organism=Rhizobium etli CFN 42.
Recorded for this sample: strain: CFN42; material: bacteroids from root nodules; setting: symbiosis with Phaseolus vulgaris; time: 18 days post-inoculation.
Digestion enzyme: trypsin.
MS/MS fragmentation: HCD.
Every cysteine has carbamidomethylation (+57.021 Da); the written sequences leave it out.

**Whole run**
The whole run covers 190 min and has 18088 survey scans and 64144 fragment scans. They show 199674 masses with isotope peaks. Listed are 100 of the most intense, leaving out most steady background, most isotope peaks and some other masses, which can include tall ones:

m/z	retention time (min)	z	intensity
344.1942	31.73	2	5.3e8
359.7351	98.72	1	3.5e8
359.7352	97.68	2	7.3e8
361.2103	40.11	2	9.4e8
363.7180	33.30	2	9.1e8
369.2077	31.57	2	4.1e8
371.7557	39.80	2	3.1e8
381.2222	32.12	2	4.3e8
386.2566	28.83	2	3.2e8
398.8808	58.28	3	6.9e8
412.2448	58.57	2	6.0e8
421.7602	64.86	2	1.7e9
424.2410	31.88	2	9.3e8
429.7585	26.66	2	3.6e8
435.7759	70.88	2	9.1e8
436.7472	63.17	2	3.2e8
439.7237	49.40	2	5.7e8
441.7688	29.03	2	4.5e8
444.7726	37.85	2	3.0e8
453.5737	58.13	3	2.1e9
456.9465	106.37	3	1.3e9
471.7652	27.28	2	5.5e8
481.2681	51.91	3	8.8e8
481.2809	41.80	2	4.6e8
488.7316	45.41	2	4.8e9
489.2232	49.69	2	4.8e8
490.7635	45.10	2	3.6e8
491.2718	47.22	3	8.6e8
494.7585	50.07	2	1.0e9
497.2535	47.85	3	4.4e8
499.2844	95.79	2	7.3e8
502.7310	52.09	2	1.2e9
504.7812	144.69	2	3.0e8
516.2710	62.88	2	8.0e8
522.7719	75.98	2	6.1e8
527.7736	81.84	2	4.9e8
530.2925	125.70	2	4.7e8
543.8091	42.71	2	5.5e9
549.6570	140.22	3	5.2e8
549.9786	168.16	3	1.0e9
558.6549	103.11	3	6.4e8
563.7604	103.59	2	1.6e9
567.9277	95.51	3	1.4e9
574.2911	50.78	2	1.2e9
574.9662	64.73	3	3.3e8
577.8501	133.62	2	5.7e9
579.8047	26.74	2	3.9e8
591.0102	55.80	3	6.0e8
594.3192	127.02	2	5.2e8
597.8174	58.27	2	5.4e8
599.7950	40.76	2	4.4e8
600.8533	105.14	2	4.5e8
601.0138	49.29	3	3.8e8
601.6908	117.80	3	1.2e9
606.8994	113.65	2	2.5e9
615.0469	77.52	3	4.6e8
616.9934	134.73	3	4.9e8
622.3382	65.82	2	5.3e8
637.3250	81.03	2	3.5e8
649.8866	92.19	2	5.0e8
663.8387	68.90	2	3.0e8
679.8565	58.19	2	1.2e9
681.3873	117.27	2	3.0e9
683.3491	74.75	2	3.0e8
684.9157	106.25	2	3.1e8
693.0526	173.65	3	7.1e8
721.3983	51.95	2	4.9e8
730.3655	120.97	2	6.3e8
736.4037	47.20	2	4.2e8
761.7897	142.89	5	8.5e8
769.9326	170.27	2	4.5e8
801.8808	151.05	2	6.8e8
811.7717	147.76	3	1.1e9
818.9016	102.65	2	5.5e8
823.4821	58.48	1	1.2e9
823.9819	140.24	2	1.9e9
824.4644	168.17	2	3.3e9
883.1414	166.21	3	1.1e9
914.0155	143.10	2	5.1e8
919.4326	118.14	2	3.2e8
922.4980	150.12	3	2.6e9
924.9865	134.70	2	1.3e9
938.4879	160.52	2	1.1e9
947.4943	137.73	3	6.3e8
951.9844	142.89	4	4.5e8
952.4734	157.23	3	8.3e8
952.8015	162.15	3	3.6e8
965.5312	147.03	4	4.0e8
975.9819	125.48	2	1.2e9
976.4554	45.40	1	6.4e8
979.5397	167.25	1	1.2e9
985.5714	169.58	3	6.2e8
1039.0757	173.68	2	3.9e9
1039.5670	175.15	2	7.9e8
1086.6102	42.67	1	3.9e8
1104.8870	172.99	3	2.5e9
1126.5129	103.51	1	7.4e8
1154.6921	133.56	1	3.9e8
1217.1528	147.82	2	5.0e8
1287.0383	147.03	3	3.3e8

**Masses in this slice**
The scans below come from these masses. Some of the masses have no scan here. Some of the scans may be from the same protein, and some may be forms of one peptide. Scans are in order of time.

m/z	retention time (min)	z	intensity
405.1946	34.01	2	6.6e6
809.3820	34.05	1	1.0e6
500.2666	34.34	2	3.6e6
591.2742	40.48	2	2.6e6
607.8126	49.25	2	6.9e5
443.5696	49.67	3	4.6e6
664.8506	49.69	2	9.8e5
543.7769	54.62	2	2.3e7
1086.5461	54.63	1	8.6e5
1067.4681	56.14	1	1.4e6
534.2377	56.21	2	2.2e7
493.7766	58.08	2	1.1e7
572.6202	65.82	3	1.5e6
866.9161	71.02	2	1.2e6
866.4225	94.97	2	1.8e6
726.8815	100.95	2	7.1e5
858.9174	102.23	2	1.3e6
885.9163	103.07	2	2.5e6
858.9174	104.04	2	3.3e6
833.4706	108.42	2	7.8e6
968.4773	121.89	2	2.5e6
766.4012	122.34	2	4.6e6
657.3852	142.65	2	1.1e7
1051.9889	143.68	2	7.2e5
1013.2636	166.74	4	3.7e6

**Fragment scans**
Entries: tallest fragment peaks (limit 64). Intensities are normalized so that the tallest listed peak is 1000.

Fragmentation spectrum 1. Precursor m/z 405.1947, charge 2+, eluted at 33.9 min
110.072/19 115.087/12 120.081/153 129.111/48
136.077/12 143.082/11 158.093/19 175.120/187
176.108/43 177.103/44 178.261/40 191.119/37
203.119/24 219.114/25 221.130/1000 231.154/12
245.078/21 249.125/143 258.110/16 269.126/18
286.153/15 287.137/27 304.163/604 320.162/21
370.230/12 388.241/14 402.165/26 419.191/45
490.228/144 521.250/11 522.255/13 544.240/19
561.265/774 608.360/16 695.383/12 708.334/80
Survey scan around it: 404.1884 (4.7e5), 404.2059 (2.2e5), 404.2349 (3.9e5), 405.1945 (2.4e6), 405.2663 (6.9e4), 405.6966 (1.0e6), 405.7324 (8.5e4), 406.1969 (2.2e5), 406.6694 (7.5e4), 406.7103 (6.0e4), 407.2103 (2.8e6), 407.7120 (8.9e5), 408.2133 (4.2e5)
Interpreted peaks:
115.087  AA-CO internal
120.081  immonium F
143.082  AA internal
158.093  y1-NH3+
175.120  y1+
191.119  FA-CO internal
219.114  FA internal
221.130  a2+
245.078  DE internal
249.125  b2+
258.110  AAD internal
286.153  y2-H2O+
287.137  y2-NH3+
304.163  y2+
320.162  b3+
402.165  y3-NH3+
419.191  y3+
490.228  y4+
544.240  y5-NH3+
561.265  y5+
708.334  y6+
Hits:
#1 TFAADER (firm)
From: Probable transcriptional regulator (Activator) protein, CRP family (RHE_PF00499, Q2JYE8)

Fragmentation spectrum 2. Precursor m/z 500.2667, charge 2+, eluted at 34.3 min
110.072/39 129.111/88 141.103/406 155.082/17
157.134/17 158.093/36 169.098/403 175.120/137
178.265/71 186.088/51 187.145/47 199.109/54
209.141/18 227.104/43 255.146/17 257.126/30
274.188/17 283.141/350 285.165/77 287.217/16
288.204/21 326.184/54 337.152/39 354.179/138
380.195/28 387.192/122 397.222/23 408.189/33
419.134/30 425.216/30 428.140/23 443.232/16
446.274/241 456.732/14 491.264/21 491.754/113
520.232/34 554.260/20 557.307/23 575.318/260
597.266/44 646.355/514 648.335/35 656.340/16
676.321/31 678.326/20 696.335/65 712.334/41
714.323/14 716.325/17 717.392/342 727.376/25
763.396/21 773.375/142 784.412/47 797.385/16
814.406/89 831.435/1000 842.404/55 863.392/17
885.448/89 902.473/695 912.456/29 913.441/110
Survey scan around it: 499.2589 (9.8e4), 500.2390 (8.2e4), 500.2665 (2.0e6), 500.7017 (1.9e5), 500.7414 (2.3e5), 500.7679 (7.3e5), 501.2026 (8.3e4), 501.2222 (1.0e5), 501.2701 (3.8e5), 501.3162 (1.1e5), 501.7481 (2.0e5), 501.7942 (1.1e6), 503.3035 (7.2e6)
Interpreted peaks:
141.103  a2+
158.093  y1-NH3+
169.098  b2+
175.120  y1+
186.088  AN internal
255.146  a3+
257.126  ANA internal
283.141  b3+
288.204  y2+
326.184  a4+
337.152  b4-NH3+
354.179  b4+
397.222  a5+
408.189  b5-NH3+
425.216  b5+
443.232  y9-NH3++
446.274  y4+
491.264  precursor-H2O++
491.754  precursor-NH3++
554.260  b6+
557.307  y5-H2O+
575.318  y5+
646.355  y6+
712.334  b8+
717.392  y7+
814.406  y8-NH3+
831.435  y8+
885.448  y9-NH3+
902.473  y9+
Hits:
#1 PANAAEGTIR (firm)
From: Nucleoside diphosphate kinase (ndk, Q2KA61)

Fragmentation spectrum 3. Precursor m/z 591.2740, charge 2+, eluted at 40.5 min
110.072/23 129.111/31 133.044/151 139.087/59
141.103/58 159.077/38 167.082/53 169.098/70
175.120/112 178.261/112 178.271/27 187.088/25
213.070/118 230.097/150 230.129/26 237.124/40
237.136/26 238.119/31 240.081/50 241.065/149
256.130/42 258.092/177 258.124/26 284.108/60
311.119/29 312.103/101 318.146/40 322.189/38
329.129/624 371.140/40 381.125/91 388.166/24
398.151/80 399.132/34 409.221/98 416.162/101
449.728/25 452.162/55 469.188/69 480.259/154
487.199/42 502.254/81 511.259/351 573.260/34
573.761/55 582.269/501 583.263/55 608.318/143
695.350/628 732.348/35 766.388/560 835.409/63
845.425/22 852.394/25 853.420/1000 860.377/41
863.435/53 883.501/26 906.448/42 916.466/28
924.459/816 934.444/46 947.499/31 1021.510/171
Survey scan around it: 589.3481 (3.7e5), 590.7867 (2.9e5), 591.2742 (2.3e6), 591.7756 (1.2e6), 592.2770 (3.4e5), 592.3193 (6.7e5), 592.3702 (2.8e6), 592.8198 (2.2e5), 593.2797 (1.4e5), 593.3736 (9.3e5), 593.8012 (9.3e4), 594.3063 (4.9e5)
Interpreted peaks:
133.044  a1+
141.103  PA-CO internal
159.077  AS internal
169.098  PA internal
175.120  y1+
230.097  a2+
238.119  PAS-H2O internal
240.081  b2-H2O+
256.130  PAS internal
258.092  b2+
311.119  b3-H2O+
322.189  y2+
329.129  b3+
388.166  a4+
398.151  b4-H2O+
409.221  y3+
416.162  b4+
469.188  b5-H2O+
480.259  y4+
487.199  b5+
502.254  y10-H2O++
511.259  y10++
582.269  precursor-H2O++
608.318  y5+
695.350  y6+
766.388  y7+
835.409  y8-H2O+
853.420  y8+
906.448  y9-H2O+
924.459  y9+
1021.510  y10+
Hits:
#1 CPASASQASFR (firm)
From: Probable transcriptional regulator (Activator) protein, CRP family (RHE_PF00499, Q2JYE8)

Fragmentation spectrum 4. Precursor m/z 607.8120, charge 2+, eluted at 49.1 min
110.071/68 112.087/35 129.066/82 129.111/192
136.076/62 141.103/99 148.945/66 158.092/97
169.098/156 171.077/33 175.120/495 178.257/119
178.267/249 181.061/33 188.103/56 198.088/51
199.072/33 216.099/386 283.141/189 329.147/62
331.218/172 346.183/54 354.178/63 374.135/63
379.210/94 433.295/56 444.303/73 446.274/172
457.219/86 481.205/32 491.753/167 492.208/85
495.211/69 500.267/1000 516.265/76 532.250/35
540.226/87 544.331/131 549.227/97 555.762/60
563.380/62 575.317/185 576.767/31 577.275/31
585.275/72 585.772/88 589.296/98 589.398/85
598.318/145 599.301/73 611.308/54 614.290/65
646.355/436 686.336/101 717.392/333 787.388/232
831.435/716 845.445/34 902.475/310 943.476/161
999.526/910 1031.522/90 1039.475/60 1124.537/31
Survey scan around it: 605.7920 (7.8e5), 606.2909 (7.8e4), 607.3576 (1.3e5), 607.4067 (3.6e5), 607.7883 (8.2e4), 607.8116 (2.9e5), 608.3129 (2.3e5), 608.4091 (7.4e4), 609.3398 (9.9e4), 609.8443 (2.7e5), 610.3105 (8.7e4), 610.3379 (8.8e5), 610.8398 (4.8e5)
Relative to scan 2, this peptide measures about 215.09 Da heavier. Shared peaks include scan 2's y1+, y4+, y5+, y6+, y7+, y8+ and y9+.
Interpreted peaks:
112.087  immonium R-NH3
141.103  PA-CO internal
158.092  y1-NH3+
169.098  PA internal
175.120  y1+
188.103  a2+
198.088  b2-H2O+
199.072  b2-NH3+
216.099  b2+
283.141  NPA internal
329.147  AAEG internal
354.178  PANA internal
446.274  y4+
481.205  b5-NH3+
491.753  y10-NH3++
500.267  y10++
575.317  y5+
599.301  precursor-NH3++
646.355  y6+
717.392  y7+
831.435  y8+
902.475  y9+
999.526  y10+
Hits:
#1 TNPANAAEGTIR (firm)
From: Nucleoside diphosphate kinase (ndk, Q2KA61)

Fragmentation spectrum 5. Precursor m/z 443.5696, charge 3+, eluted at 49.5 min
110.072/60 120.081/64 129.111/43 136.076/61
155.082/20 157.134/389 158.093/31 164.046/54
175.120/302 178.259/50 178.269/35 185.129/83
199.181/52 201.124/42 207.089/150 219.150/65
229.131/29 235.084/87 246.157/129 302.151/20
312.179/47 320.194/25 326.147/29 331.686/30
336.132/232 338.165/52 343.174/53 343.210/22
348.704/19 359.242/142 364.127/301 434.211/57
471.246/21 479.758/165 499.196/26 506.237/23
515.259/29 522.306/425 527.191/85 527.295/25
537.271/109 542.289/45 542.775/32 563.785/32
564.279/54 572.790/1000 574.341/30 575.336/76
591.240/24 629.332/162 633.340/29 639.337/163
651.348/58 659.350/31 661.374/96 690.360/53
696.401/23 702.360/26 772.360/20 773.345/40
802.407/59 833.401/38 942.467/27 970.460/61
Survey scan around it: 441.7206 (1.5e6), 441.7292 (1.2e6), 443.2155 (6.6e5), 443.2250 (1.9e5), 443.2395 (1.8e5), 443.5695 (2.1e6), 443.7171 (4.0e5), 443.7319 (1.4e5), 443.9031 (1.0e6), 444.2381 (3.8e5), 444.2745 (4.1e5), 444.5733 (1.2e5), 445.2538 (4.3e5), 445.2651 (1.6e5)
Interpreted peaks:
110.072  immonium H
136.076  immonium Y
157.134  a2+
158.093  y1-NH3+
175.120  y1+
185.129  b2+
312.179  y2+
343.174  ADR internal
471.246  y7-NH3++
479.758  y7++
506.237  ADRY internal
527.295  b5+
537.271  y8++
542.289  y4+
563.785  y9-H2O++
564.279  y9-NH3++
572.790  y9++
629.332  y10++
639.337  y5+
690.360  b6+
802.407  y6+
Hits:
#1 ALADRYPVMHR (firm)
From: Probable transcriptional regulator (Activator) protein, CRP family (RHE_PF00499, Q2JYE8)

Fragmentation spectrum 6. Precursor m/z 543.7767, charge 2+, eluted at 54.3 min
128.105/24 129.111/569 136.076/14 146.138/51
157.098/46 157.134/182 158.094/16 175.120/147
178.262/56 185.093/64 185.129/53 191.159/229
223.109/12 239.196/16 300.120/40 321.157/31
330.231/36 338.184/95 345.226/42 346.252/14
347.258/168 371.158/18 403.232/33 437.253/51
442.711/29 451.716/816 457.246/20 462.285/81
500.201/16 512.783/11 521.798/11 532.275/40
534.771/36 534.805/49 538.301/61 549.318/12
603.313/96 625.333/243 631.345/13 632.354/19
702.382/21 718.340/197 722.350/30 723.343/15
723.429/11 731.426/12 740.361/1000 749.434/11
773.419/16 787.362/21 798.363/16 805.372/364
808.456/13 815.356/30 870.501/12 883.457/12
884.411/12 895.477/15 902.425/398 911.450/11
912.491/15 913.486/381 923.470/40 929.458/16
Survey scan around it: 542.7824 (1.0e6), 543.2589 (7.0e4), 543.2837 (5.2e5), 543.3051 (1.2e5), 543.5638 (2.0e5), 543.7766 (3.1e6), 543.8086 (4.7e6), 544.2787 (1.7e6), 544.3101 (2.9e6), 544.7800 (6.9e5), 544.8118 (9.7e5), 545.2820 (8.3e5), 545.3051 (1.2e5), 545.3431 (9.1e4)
Interpreted peaks:
157.134  a2+
158.094  y1-NH3+
175.120  y1+
185.129  b2+
300.120  PSD internal
371.158  PSDA internal
403.232  y3+
442.711  y8-H2O++
451.716  y8++
500.201  PSDAE internal
532.275  y4+
534.771  precursor-H2O++
603.313  y5+
718.340  y6+
787.362  y7-H2O+
805.372  y7+
884.411  y8-H2O+
902.425  y8+
Hits:
#1 ALPSDAEVER (good)
#2 ALPSDAEIDR (speculative)
From: Hypothetical conserved protein (RHE_CH00538, Q2KCT0)

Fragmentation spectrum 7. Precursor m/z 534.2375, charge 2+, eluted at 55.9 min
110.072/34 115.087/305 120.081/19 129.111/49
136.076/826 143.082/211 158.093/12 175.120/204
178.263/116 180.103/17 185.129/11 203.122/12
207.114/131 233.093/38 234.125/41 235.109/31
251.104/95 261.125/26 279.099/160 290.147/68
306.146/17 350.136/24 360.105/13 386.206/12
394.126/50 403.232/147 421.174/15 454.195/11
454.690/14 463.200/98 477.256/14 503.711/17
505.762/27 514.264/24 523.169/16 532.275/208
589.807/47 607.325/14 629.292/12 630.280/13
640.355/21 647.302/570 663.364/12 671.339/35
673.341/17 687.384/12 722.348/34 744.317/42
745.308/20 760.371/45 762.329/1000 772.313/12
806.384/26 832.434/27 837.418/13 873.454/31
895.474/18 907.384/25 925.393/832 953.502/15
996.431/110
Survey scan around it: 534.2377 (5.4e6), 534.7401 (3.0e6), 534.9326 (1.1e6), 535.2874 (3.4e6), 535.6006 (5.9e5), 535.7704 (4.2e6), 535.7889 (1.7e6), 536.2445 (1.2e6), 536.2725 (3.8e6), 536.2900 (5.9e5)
Interpreted peaks:
115.087  a2+
136.076  immonium Y
143.082  b2+
158.093  y1-NH3+
175.120  y1+
207.114  AY-CO internal
235.109  AY internal
251.104  YD-CO internal
279.099  YD internal
290.147  y2+
306.146  b3+
350.136  AYD internal
360.105  DDE internal
386.206  y3-NH3+
394.126  YDD internal
403.232  y3+
421.174  b4+
454.195  y7-H2O++
454.690  y7-NH3++
463.200  y7++
514.264  y4-H2O+
523.169  YDDE internal
532.275  y4+
629.292  y5-H2O+
630.280  y5-NH3+
647.302  y5+
744.317  y6-H2O+
745.308  y6-NH3+
762.329  y6+
907.384  y7-H2O+
925.393  y7+
996.431  y8+
Hits:
#1 AAYDDELDR (firm)
From: Hypothetical conserved protein (RHE_CH00538, Q2KCT0)

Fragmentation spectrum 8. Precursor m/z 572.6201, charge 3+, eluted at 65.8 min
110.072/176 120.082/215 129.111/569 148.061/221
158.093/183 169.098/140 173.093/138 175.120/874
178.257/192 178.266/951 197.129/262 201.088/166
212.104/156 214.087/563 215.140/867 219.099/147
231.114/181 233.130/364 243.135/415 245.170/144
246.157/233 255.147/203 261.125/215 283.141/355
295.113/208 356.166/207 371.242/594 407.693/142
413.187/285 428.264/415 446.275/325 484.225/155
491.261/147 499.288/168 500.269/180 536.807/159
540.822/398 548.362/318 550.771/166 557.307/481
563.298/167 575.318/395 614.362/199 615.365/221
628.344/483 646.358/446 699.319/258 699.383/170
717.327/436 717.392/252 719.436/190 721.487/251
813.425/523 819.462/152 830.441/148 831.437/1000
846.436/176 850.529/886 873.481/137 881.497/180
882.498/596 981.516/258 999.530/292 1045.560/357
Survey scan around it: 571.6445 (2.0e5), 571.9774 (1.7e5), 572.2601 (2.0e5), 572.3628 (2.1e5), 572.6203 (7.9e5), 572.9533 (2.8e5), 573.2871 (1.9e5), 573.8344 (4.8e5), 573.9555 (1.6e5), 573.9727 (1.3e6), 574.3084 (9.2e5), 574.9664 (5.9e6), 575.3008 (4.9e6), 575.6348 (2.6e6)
Compared with scan 4, this peptide measures about 501.23 Da heavier. Shared peaks include scan 4's y1+, y4+, y5+, y6+, y7+, y8+, y10+ and y10++. Shifted by that mass: that scan's b2+ to 717.327 (b7+ here).
Interpreted peaks:
158.093  y1-NH3+
169.098  PA internal
173.093  AT internal
175.120  y1+
201.088  AE internal
212.104  NP internal
215.140  a2+
243.135  b2+
283.141  NPA internal
356.166  b3-H2O+
371.242  y3-H2O+
413.187  b4-H2O+
428.264  y4-H2O+
446.275  y4+
484.225  b5-H2O+
491.261  y10-H2O++
500.269  y10++
557.307  y5-H2O+
575.318  y5+
628.344  y6-H2O+
646.358  y6+
699.319  b7-H2O+
699.383  y7-H2O+
717.327  b7+
717.392  y7+
813.425  y8-H2O+
831.437  y8+
981.516  y10-H2O+
999.530  y10+
Hits:
#1 EIMGATNPANAAEGTIR (firm)
From: Nucleoside diphosphate kinase (ndk, Q2KA61)

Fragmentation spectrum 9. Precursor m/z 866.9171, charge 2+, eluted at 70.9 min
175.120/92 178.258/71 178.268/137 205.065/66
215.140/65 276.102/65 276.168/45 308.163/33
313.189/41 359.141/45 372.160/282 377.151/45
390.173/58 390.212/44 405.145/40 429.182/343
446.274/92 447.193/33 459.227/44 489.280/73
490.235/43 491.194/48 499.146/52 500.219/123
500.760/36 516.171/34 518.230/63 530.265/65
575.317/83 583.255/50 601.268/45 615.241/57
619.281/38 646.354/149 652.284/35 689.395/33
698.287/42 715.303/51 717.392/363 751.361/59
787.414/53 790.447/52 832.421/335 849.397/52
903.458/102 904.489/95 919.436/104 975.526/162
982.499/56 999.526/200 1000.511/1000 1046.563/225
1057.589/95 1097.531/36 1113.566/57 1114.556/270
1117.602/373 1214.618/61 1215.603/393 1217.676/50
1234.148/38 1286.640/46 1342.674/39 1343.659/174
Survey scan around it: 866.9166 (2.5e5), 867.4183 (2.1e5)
Relative to scan 8, the neutral mass is about 16.98 Da heavier. The peaks in common include that scan's y1+, y4+, y5+, y6+ and y7+.
Interpreted peaks:
175.120  y1+
205.065  M(ox)G internal
215.140  a2+
276.102  M(ox)GA internal
372.160  b3-H2O+
377.151  M(ox)GAT internal
390.173  b3+
429.182  b4-H2O+
446.274  y4+
447.193  b4+
490.235  a5+
500.219  b5-H2O+
500.760  y10++
518.230  b5+
575.317  y5+
601.268  b6-H2O+
619.281  b6+
646.354  y6+
717.392  y7+
832.421  y8+
903.458  y9+
982.499  y10-H2O+
1000.511  y10+
1097.531  y11-NH3+
1114.556  y11+
1215.603  y12+
1286.640  y13+
1343.659  y14+
Hits:
#1 EIM(ox)GATNPAN(deam)AAEGTIR (firm)
From: Nucleoside diphosphate kinase (ndk, Q2KA61)

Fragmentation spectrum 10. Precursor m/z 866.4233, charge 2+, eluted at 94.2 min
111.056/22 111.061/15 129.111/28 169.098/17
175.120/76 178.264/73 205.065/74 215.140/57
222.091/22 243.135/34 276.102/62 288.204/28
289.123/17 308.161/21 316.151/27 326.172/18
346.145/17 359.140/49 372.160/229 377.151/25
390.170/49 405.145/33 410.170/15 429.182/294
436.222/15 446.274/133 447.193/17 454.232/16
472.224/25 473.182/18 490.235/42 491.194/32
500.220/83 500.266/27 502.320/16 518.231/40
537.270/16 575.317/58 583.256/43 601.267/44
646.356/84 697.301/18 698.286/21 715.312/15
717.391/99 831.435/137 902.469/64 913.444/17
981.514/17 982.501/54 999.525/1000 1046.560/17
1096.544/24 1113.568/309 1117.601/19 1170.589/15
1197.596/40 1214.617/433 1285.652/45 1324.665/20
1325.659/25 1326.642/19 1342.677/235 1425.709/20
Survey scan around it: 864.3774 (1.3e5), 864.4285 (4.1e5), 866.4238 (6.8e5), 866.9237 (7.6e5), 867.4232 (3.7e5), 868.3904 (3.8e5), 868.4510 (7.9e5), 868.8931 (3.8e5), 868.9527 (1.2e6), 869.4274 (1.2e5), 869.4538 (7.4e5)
Compared with scan 9, the neutral mass is about 0.99 Da lighter. Recurring here: that scan's b3+, b4+, b5+, y1+, y4+, y5+, y6+ and y7+. Shifted by that mass, divided by the ion's charge: that scan's y8+ to 831.435, y9+ to 902.469, y10+ to 999.525, y10++ to 500.266, y11+ to 1113.568.
Interpreted peaks:
169.098  PA internal
175.120  y1+
205.065  M(ox)G internal
215.140  a2+
243.135  b2+
276.102  M(ox)GA internal
288.204  y2+
326.172  b3-CH4SO+
372.160  b3-H2O+
377.151  M(ox)GAT internal
390.170  b3+
429.182  b4-H2O+
446.274  y4+
447.193  b4+
454.232  b5-CH4SO+
490.235  a5+
500.220  b5-H2O+
500.266  y10++
518.231  b5+
575.317  y5+
601.267  b6-H2O+
646.356  y6+
715.312  b7-H2O+
717.391  y7+
831.435  y8+
902.469  y9+
981.514  y10-H2O+
982.501  y10-NH3+
999.525  y10+
1096.544  y11-NH3+
1113.568  y11+
1197.596  y12-NH3+
1214.617  y12+
1285.652  y13+
1324.665  y14-H2O+
1325.659  y14-NH3+
1342.677  y14+
1425.709  y15-CH4SO+
Hits:
#1 EIM(ox)GATNPANAAEGTIR (firm)
From: Nucleoside diphosphate kinase (ndk, Q2KA61)

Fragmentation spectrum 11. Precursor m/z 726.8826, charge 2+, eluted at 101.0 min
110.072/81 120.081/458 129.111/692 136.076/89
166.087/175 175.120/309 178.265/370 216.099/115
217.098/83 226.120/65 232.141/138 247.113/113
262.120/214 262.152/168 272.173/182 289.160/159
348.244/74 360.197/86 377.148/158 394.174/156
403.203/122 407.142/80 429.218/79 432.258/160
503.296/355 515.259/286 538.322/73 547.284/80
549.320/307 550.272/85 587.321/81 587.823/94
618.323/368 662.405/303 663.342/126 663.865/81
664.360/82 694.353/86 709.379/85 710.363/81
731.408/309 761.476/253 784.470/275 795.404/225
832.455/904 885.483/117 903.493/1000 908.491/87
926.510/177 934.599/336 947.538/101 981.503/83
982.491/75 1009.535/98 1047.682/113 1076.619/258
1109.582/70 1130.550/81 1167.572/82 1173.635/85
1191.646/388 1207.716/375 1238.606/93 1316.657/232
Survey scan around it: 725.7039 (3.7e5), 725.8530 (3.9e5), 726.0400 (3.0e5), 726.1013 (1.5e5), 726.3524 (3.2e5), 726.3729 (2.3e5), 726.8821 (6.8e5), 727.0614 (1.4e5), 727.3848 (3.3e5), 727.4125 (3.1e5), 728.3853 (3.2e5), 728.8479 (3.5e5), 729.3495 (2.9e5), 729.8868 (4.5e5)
Interpreted peaks: nothing assigned
Hits: no peptide assigned

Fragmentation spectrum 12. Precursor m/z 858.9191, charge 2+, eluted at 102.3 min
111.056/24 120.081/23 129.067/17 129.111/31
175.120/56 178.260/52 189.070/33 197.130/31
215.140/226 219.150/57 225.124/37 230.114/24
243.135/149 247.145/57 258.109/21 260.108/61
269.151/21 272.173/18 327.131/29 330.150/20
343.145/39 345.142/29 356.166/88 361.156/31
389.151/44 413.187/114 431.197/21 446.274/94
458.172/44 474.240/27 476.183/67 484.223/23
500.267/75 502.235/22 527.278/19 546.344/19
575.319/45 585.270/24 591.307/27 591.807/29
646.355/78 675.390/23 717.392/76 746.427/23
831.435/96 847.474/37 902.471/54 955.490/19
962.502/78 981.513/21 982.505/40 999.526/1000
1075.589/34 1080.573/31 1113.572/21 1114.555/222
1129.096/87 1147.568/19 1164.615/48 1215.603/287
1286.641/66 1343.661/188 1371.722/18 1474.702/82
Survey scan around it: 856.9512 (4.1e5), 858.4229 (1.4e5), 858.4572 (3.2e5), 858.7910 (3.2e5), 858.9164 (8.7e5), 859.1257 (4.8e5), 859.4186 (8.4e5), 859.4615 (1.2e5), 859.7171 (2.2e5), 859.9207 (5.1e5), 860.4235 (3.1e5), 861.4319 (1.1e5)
Against scan 8, this peptide measures about 0.99 Da heavier. Recurring here: that scan's y1+, y4+, y5+, y6+, y7+, y8+, y10+ and y10++.
Interpreted peaks:
129.067  GA internal
175.120  y1+
189.070  MG internal
215.140  a2+
225.124  b2-H2O+
230.114  GAT internal
243.135  b2+
258.109  AEG internal
260.108  MGA internal
345.142  GATN(deam) internal
356.166  b3-H2O+
361.156  MGAT internal
413.187  b4-H2O+
431.197  b4+
446.274  y4+
474.240  a5+
484.223  b5-H2O+
500.267  y10++
502.235  b5+
575.319  y5+
585.270  b6-H2O+
646.355  y6+
717.392  y7+
831.435  y8+
902.471  y9+
981.513  y10-H2O+
982.505  y10-NH3+
999.526  y10+
1114.555  y11+
1215.603  y12+
1286.641  y13+
1343.661  y14+
1474.702  y15+
Hits:
#1 EIMGATN(deam)PANAAEGTIR (firm)
From: Nucleoside diphosphate kinase (ndk, Q2KA61)

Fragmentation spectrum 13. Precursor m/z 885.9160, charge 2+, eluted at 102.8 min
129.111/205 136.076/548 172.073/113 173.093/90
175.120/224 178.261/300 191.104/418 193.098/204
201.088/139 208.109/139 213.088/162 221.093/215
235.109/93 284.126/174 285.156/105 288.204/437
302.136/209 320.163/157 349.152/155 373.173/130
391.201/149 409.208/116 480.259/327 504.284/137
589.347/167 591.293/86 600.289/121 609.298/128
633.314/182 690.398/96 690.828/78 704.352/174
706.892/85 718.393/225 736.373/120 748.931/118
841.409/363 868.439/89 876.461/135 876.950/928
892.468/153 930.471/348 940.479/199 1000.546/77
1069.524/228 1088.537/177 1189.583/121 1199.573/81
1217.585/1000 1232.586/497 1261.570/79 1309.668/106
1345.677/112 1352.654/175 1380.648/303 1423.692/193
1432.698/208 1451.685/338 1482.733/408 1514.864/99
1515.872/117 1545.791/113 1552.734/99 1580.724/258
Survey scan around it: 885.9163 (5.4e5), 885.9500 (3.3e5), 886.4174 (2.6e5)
Interpreted peaks:
136.076  immonium Y
173.093  y2-H2O+
191.104  y2+
193.098  a2+
221.093  b2+
302.136  y3-H2O+
320.163  b3+
373.173  y4-H2O+
589.347  b5+
600.289  b11-H2O++
609.298  b11++
690.398  a6+
690.828  b12++
718.393  b6+
930.471  b8+
1088.537  b10+
1189.583  a11+
1199.573  b11-H2O+
1217.585  b11+
1352.654  a12+
1380.648  b12+
1423.692  a13+
1451.685  b13+
1552.734  a14+
1580.724  b14+
Hits:
#1 GYVLREPDGTEYAETA (firm)
From: Cell cycle response regulator CtrA (ctrA, Q2K4Y9)

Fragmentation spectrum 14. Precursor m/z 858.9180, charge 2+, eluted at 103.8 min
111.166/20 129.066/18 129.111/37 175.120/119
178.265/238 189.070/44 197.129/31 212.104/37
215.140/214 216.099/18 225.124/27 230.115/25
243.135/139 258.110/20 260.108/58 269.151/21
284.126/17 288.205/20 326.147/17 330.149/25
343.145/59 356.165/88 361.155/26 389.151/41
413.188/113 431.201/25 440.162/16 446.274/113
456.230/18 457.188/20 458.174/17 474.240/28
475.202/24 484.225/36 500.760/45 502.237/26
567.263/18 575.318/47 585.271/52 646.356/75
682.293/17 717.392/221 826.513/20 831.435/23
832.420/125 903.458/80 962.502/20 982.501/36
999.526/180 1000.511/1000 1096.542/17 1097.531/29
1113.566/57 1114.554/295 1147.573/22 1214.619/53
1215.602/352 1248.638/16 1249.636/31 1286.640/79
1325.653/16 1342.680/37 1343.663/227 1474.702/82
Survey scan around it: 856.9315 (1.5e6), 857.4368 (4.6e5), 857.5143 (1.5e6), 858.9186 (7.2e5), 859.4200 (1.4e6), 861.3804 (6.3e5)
The same precursor as scan 12. A modification may sit on another residue here, which would move the fragments between the two sites. Recurring here: that scan's y5+, y6+, y7+, y11+, y12+, y13+, y14+ and y15+.
Interpreted peaks:
129.066  GA internal
175.120  y1+
189.070  MG internal
212.104  NP internal
215.140  a2+
216.099  TN internal
225.124  b2-H2O+
230.115  GAT internal
243.135  b2+
258.110  AN(deam)A internal
260.108  MGA internal
284.126  PAN(deam) internal
288.205  y2+
356.165  b3-H2O+
361.155  MGAT internal
413.188  b4-H2O+
431.201  b4+
446.274  y4+
474.240  a5+
484.225  b5-H2O+
500.760  y10++
502.237  b5+
575.318  y5+
585.271  b6-H2O+
646.356  y6+
717.392  y7+
832.420  y8+
903.458  y9+
982.501  y10-H2O+
1000.511  y10+
1096.542  y11-H2O+
1097.531  y11-NH3+
1114.554  y11+
1215.602  y12+
1286.640  y13+
1325.653  y14-H2O+
1343.663  y14+
1474.702  y15+
Hits:
#1 EIMGATNPAN(deam)AAEGTIR (firm)
From: Nucleoside diphosphate kinase (ndk, Q2KA61)

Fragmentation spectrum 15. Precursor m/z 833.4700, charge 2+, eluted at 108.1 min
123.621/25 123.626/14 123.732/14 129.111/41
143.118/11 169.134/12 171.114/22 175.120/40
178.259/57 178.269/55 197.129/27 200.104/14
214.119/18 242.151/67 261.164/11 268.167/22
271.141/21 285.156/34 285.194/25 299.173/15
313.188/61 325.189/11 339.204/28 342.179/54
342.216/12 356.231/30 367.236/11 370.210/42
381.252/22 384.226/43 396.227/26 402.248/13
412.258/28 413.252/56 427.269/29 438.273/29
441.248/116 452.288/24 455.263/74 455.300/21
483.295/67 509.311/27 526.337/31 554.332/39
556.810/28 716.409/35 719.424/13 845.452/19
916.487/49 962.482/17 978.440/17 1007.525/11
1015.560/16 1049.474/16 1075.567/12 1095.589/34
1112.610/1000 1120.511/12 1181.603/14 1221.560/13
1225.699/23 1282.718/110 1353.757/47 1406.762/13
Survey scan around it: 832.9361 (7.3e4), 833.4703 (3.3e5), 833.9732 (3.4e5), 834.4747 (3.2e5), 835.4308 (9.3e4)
Interpreted peaks:
143.118  a2+
169.134  PV-CO internal
171.114  b2+
175.120  y1+
197.129  PV internal
200.104  AAG internal
214.119  AAA internal
242.151  b3+
268.167  GIP internal
271.141  AAAG internal
285.156  AAAA internal
285.194  a4+
313.188  b4+
339.204  AGIP internal
356.231  a5+
367.236  GIPV internal
381.252  IPVA internal
384.226  b5+
402.248  y3+
413.252  a6+
441.248  b6+
455.263  QVIN internal
526.337  a7+
554.332  b7+
556.810  y10++
716.409  y6+
845.452  y7+
916.487  y8+
1015.560  y9+
1095.589  y10-NH3+
1112.610  y10+
1225.699  y11+
1282.718  y12+
1353.757  y13+
Hits:
#1 VAAAAGIPVAESQVINR (firm)
From: D-alanine--D-alanine ligase (ddlB, Q2K6C5)

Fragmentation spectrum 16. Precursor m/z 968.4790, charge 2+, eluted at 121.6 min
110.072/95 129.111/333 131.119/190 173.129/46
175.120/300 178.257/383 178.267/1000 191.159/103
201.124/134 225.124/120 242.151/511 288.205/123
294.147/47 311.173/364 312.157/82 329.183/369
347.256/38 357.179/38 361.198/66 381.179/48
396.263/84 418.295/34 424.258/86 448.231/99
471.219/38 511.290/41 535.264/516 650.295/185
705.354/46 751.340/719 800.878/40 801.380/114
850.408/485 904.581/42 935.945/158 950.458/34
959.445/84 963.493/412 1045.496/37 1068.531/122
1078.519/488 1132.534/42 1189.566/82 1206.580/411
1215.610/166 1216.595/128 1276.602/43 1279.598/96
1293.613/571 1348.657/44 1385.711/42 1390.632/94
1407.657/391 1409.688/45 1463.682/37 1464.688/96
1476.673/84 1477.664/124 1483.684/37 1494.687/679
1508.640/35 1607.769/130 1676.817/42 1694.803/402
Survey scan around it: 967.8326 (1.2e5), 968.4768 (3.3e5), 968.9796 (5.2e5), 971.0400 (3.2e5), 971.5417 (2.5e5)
Interpreted peaks:
173.129  SL-CO internal
175.120  y1+
201.124  SL internal
225.124  b2-NH3+
242.151  b2+
311.173  b3-H2O+
312.157  b3-NH3+
329.183  b3+
357.179  QDL internal
361.198  y2+
424.258  b4-H2O+
448.231  y3+
511.290  b5-H2O+
535.264  y4+
650.295  y5+
751.340  y6+
850.408  y7+
963.493  y8+
1068.531  b10-H2O+
1078.519  y9+
1206.580  y10+
1293.613  y11+
1390.632  y12-NH3+
1407.657  y12+
1476.673  y13-H2O+
1477.664  y13-NH3+
1494.687  y13+
1607.769  y14+
1694.803  y15+
Hits:
#1 LQSLSNSQDLVTDSSWR (firm)
From: histidine kinase (tcrY, Q2K546)

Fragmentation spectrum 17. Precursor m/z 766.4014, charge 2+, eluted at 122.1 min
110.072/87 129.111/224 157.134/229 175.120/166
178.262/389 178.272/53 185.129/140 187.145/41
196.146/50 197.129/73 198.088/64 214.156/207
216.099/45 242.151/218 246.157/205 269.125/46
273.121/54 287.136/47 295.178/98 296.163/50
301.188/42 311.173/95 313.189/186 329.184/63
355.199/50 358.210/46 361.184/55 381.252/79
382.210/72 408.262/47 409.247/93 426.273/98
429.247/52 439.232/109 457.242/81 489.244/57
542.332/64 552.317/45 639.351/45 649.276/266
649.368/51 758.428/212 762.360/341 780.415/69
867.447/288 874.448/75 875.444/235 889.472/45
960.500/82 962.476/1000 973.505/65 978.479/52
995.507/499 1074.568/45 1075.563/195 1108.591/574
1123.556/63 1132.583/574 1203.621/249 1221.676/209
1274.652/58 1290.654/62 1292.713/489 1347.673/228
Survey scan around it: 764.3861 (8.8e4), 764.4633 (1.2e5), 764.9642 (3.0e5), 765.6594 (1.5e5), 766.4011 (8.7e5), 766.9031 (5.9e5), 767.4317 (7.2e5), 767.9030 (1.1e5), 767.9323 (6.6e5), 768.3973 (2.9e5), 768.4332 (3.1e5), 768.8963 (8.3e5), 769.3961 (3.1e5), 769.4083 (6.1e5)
Interpreted peaks:
157.134  a2+
175.120  y1+
185.129  b2+
198.088  GSA-H2O internal
214.156  a3+
216.099  GSA internal
242.151  b3+
246.157  y2+
273.121  GSAG internal
301.188  a4+
311.173  b4-H2O+
329.184  b4+
361.184  y3+
382.210  b5-H2O+
429.247  a6+
439.232  b6-H2O+
457.242  b6+
489.244  y4+
552.317  b7-H2O+
639.351  b8-H2O+
649.276  y5+
762.360  y6+
875.444  y7+
962.476  y8+
1075.563  y9+
1132.583  y10+
1203.621  y11+
1290.654  y12+
1347.673  y13+
Hits:
#1 ALGSAGISILCQDAR (firm)
From: histidine kinase (tcrY, Q2K546)

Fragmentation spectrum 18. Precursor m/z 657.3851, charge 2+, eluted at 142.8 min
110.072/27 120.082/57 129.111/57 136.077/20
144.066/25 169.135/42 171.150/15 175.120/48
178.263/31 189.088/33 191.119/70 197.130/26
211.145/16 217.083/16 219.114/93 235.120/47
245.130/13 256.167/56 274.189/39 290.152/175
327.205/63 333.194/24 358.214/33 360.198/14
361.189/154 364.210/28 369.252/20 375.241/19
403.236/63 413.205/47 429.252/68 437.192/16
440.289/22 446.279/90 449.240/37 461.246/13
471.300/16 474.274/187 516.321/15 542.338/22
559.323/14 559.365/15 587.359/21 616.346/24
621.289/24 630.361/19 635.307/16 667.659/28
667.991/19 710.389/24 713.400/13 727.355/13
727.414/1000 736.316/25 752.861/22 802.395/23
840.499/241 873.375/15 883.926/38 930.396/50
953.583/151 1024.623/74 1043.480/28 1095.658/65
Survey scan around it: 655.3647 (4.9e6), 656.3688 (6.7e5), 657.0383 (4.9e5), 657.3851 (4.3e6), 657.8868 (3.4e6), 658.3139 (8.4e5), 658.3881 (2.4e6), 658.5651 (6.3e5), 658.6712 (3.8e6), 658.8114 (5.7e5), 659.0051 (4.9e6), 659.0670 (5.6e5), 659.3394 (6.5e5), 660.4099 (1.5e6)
Interpreted peaks:
120.082  immonium F
175.120  y1+
191.119  a2+
211.145  IP internal
219.114  b2+
256.167  AAL internal
274.189  y2+
290.152  b3+
333.194  a4+
361.189  b4+
364.210  y7++
369.252  AALI internal
403.236  y3+
446.279  a5+
474.274  b5+
559.323  y5+
559.365  a6+
587.359  b6+
630.361  y6+
710.389  y7-NH3+
727.414  y7+
840.499  y8+
953.583  y9+
1024.623  y10+
1095.658  y11+
Hits:
#1 AFAALIPAGVEVR (firm)
From: Probable transcriptional regulator (Activator) protein, CRP family (RHE_PF00499, Q2JYE8)

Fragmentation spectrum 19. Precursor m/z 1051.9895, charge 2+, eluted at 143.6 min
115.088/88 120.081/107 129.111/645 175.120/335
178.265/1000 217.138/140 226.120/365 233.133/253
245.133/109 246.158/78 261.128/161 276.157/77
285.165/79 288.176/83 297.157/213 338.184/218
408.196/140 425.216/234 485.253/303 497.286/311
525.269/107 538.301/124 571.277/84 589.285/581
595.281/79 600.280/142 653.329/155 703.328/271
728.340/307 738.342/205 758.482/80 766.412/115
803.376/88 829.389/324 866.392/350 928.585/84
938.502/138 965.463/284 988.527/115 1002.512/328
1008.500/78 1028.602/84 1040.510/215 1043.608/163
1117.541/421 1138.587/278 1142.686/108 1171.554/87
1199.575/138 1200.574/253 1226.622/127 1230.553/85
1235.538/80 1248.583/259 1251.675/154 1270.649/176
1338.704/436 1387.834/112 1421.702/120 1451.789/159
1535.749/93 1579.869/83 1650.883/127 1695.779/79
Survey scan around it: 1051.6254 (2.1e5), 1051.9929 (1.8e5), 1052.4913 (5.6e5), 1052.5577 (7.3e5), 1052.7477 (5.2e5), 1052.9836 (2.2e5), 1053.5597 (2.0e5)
Interpreted peaks: nothing assigned
Hits: no reliable match

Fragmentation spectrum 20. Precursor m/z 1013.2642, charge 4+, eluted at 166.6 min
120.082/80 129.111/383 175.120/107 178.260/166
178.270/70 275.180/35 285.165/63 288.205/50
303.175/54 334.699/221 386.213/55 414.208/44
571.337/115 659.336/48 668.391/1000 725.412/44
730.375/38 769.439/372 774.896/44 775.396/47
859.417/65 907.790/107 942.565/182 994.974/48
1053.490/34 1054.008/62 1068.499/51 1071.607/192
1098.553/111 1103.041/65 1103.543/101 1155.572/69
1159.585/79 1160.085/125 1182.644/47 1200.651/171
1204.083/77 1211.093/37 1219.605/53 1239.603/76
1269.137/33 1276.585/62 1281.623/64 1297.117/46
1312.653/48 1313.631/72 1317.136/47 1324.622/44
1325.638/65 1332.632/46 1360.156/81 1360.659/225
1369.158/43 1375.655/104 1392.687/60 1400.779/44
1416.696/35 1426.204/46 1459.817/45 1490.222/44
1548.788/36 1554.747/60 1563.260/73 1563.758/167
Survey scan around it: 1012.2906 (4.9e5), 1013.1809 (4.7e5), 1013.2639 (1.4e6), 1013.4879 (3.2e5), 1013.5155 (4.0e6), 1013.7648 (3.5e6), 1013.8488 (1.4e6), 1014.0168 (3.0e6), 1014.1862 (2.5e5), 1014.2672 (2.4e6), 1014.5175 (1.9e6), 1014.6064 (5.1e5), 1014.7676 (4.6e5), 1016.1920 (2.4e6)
Interpreted peaks: nothing assigned
Hits: unidentified

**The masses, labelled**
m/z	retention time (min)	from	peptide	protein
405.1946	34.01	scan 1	TFAADER	Probable transcriptional regulator (Activator) protein, CRP family (Q2JYE8)
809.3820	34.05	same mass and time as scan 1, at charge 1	TFAADER	Probable transcriptional regulator (Activator) protein, CRP family (Q2JYE8)
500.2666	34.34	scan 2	PANAAEGTIR	ndk
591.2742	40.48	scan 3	CPASASQASFR	Probable transcriptional regulator (Activator) protein, CRP family (Q2JYE8)
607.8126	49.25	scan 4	TNPANAAEGTIR	ndk
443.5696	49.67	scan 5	ALADRYPVMHR	Probable transcriptional regulator (Activator) protein, CRP family (Q2JYE8)
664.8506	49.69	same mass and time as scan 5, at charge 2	ALADRYPVMHR	Probable transcriptional regulator (Activator) protein, CRP family (Q2JYE8)
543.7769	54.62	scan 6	ALPSDAEVER	Hypothetical conserved protein (Q2KCT0)
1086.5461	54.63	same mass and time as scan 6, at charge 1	ALPSDAEVER	Hypothetical conserved protein (Q2KCT0)
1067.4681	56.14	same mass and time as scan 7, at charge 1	AAYDDELDR	Hypothetical conserved protein (Q2KCT0)
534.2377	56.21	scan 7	AAYDDELDR	Hypothetical conserved protein (Q2KCT0)
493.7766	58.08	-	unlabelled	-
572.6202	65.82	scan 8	EIMGATNPANAAEGTIR	ndk
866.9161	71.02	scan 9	EIM(ox)GATNPAN(deam)AAEGTIR	ndk
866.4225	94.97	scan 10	EIM(ox)GATNPANAAEGTIR	ndk
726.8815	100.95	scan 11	unlabelled	-
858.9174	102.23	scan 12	EIMGATN(deam)PANAAEGTIR	ndk
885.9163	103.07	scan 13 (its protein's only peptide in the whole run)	GYVLREPDGTEYAETA	ctrA (rests on one peptide)
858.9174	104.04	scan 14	EIMGATNPAN(deam)AAEGTIR	ndk
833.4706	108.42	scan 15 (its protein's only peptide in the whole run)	VAAAAGIPVAESQVINR	ddlB (rests on one peptide)
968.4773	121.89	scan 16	LQSLSNSQDLVTDSSWR	tcrY
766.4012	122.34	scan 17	ALGSAGISILCQDAR	tcrY
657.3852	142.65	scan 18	AFAALIPAGVEVR	Probable transcriptional regulator (Activator) protein, CRP family (Q2JYE8)
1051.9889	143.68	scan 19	unlabelled	-
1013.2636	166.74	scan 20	unlabelled	-

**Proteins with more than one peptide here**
- Scans 1, 3, 5 and 18: 4 peptides of Probable transcriptional regulator (Activator) protein, CRP family (RHE_PF00499, Q2JYE8). These scans cover residues 33-39, 114-124, 161-171 and 193-205 of its 221 residues.
- Scans 2, 4, 8, 9, 10, 12 and 14: 3 peptides of Nucleoside diphosphate kinase (ndk, Q2KA61). These scans cover residues 88-104 of its 140 residues.
- Scans 6 and 7: 2 peptides of Hypothetical conserved protein (RHE_CH00538, Q2KCT0). These scans cover residues 67-75 and 92-101 of its 133 residues.
- Scans 16 and 17: 2 peptides of histidine kinase (tcrY, Q2K546). These scans cover residues 4-18 and 157-173 of its 317 residues.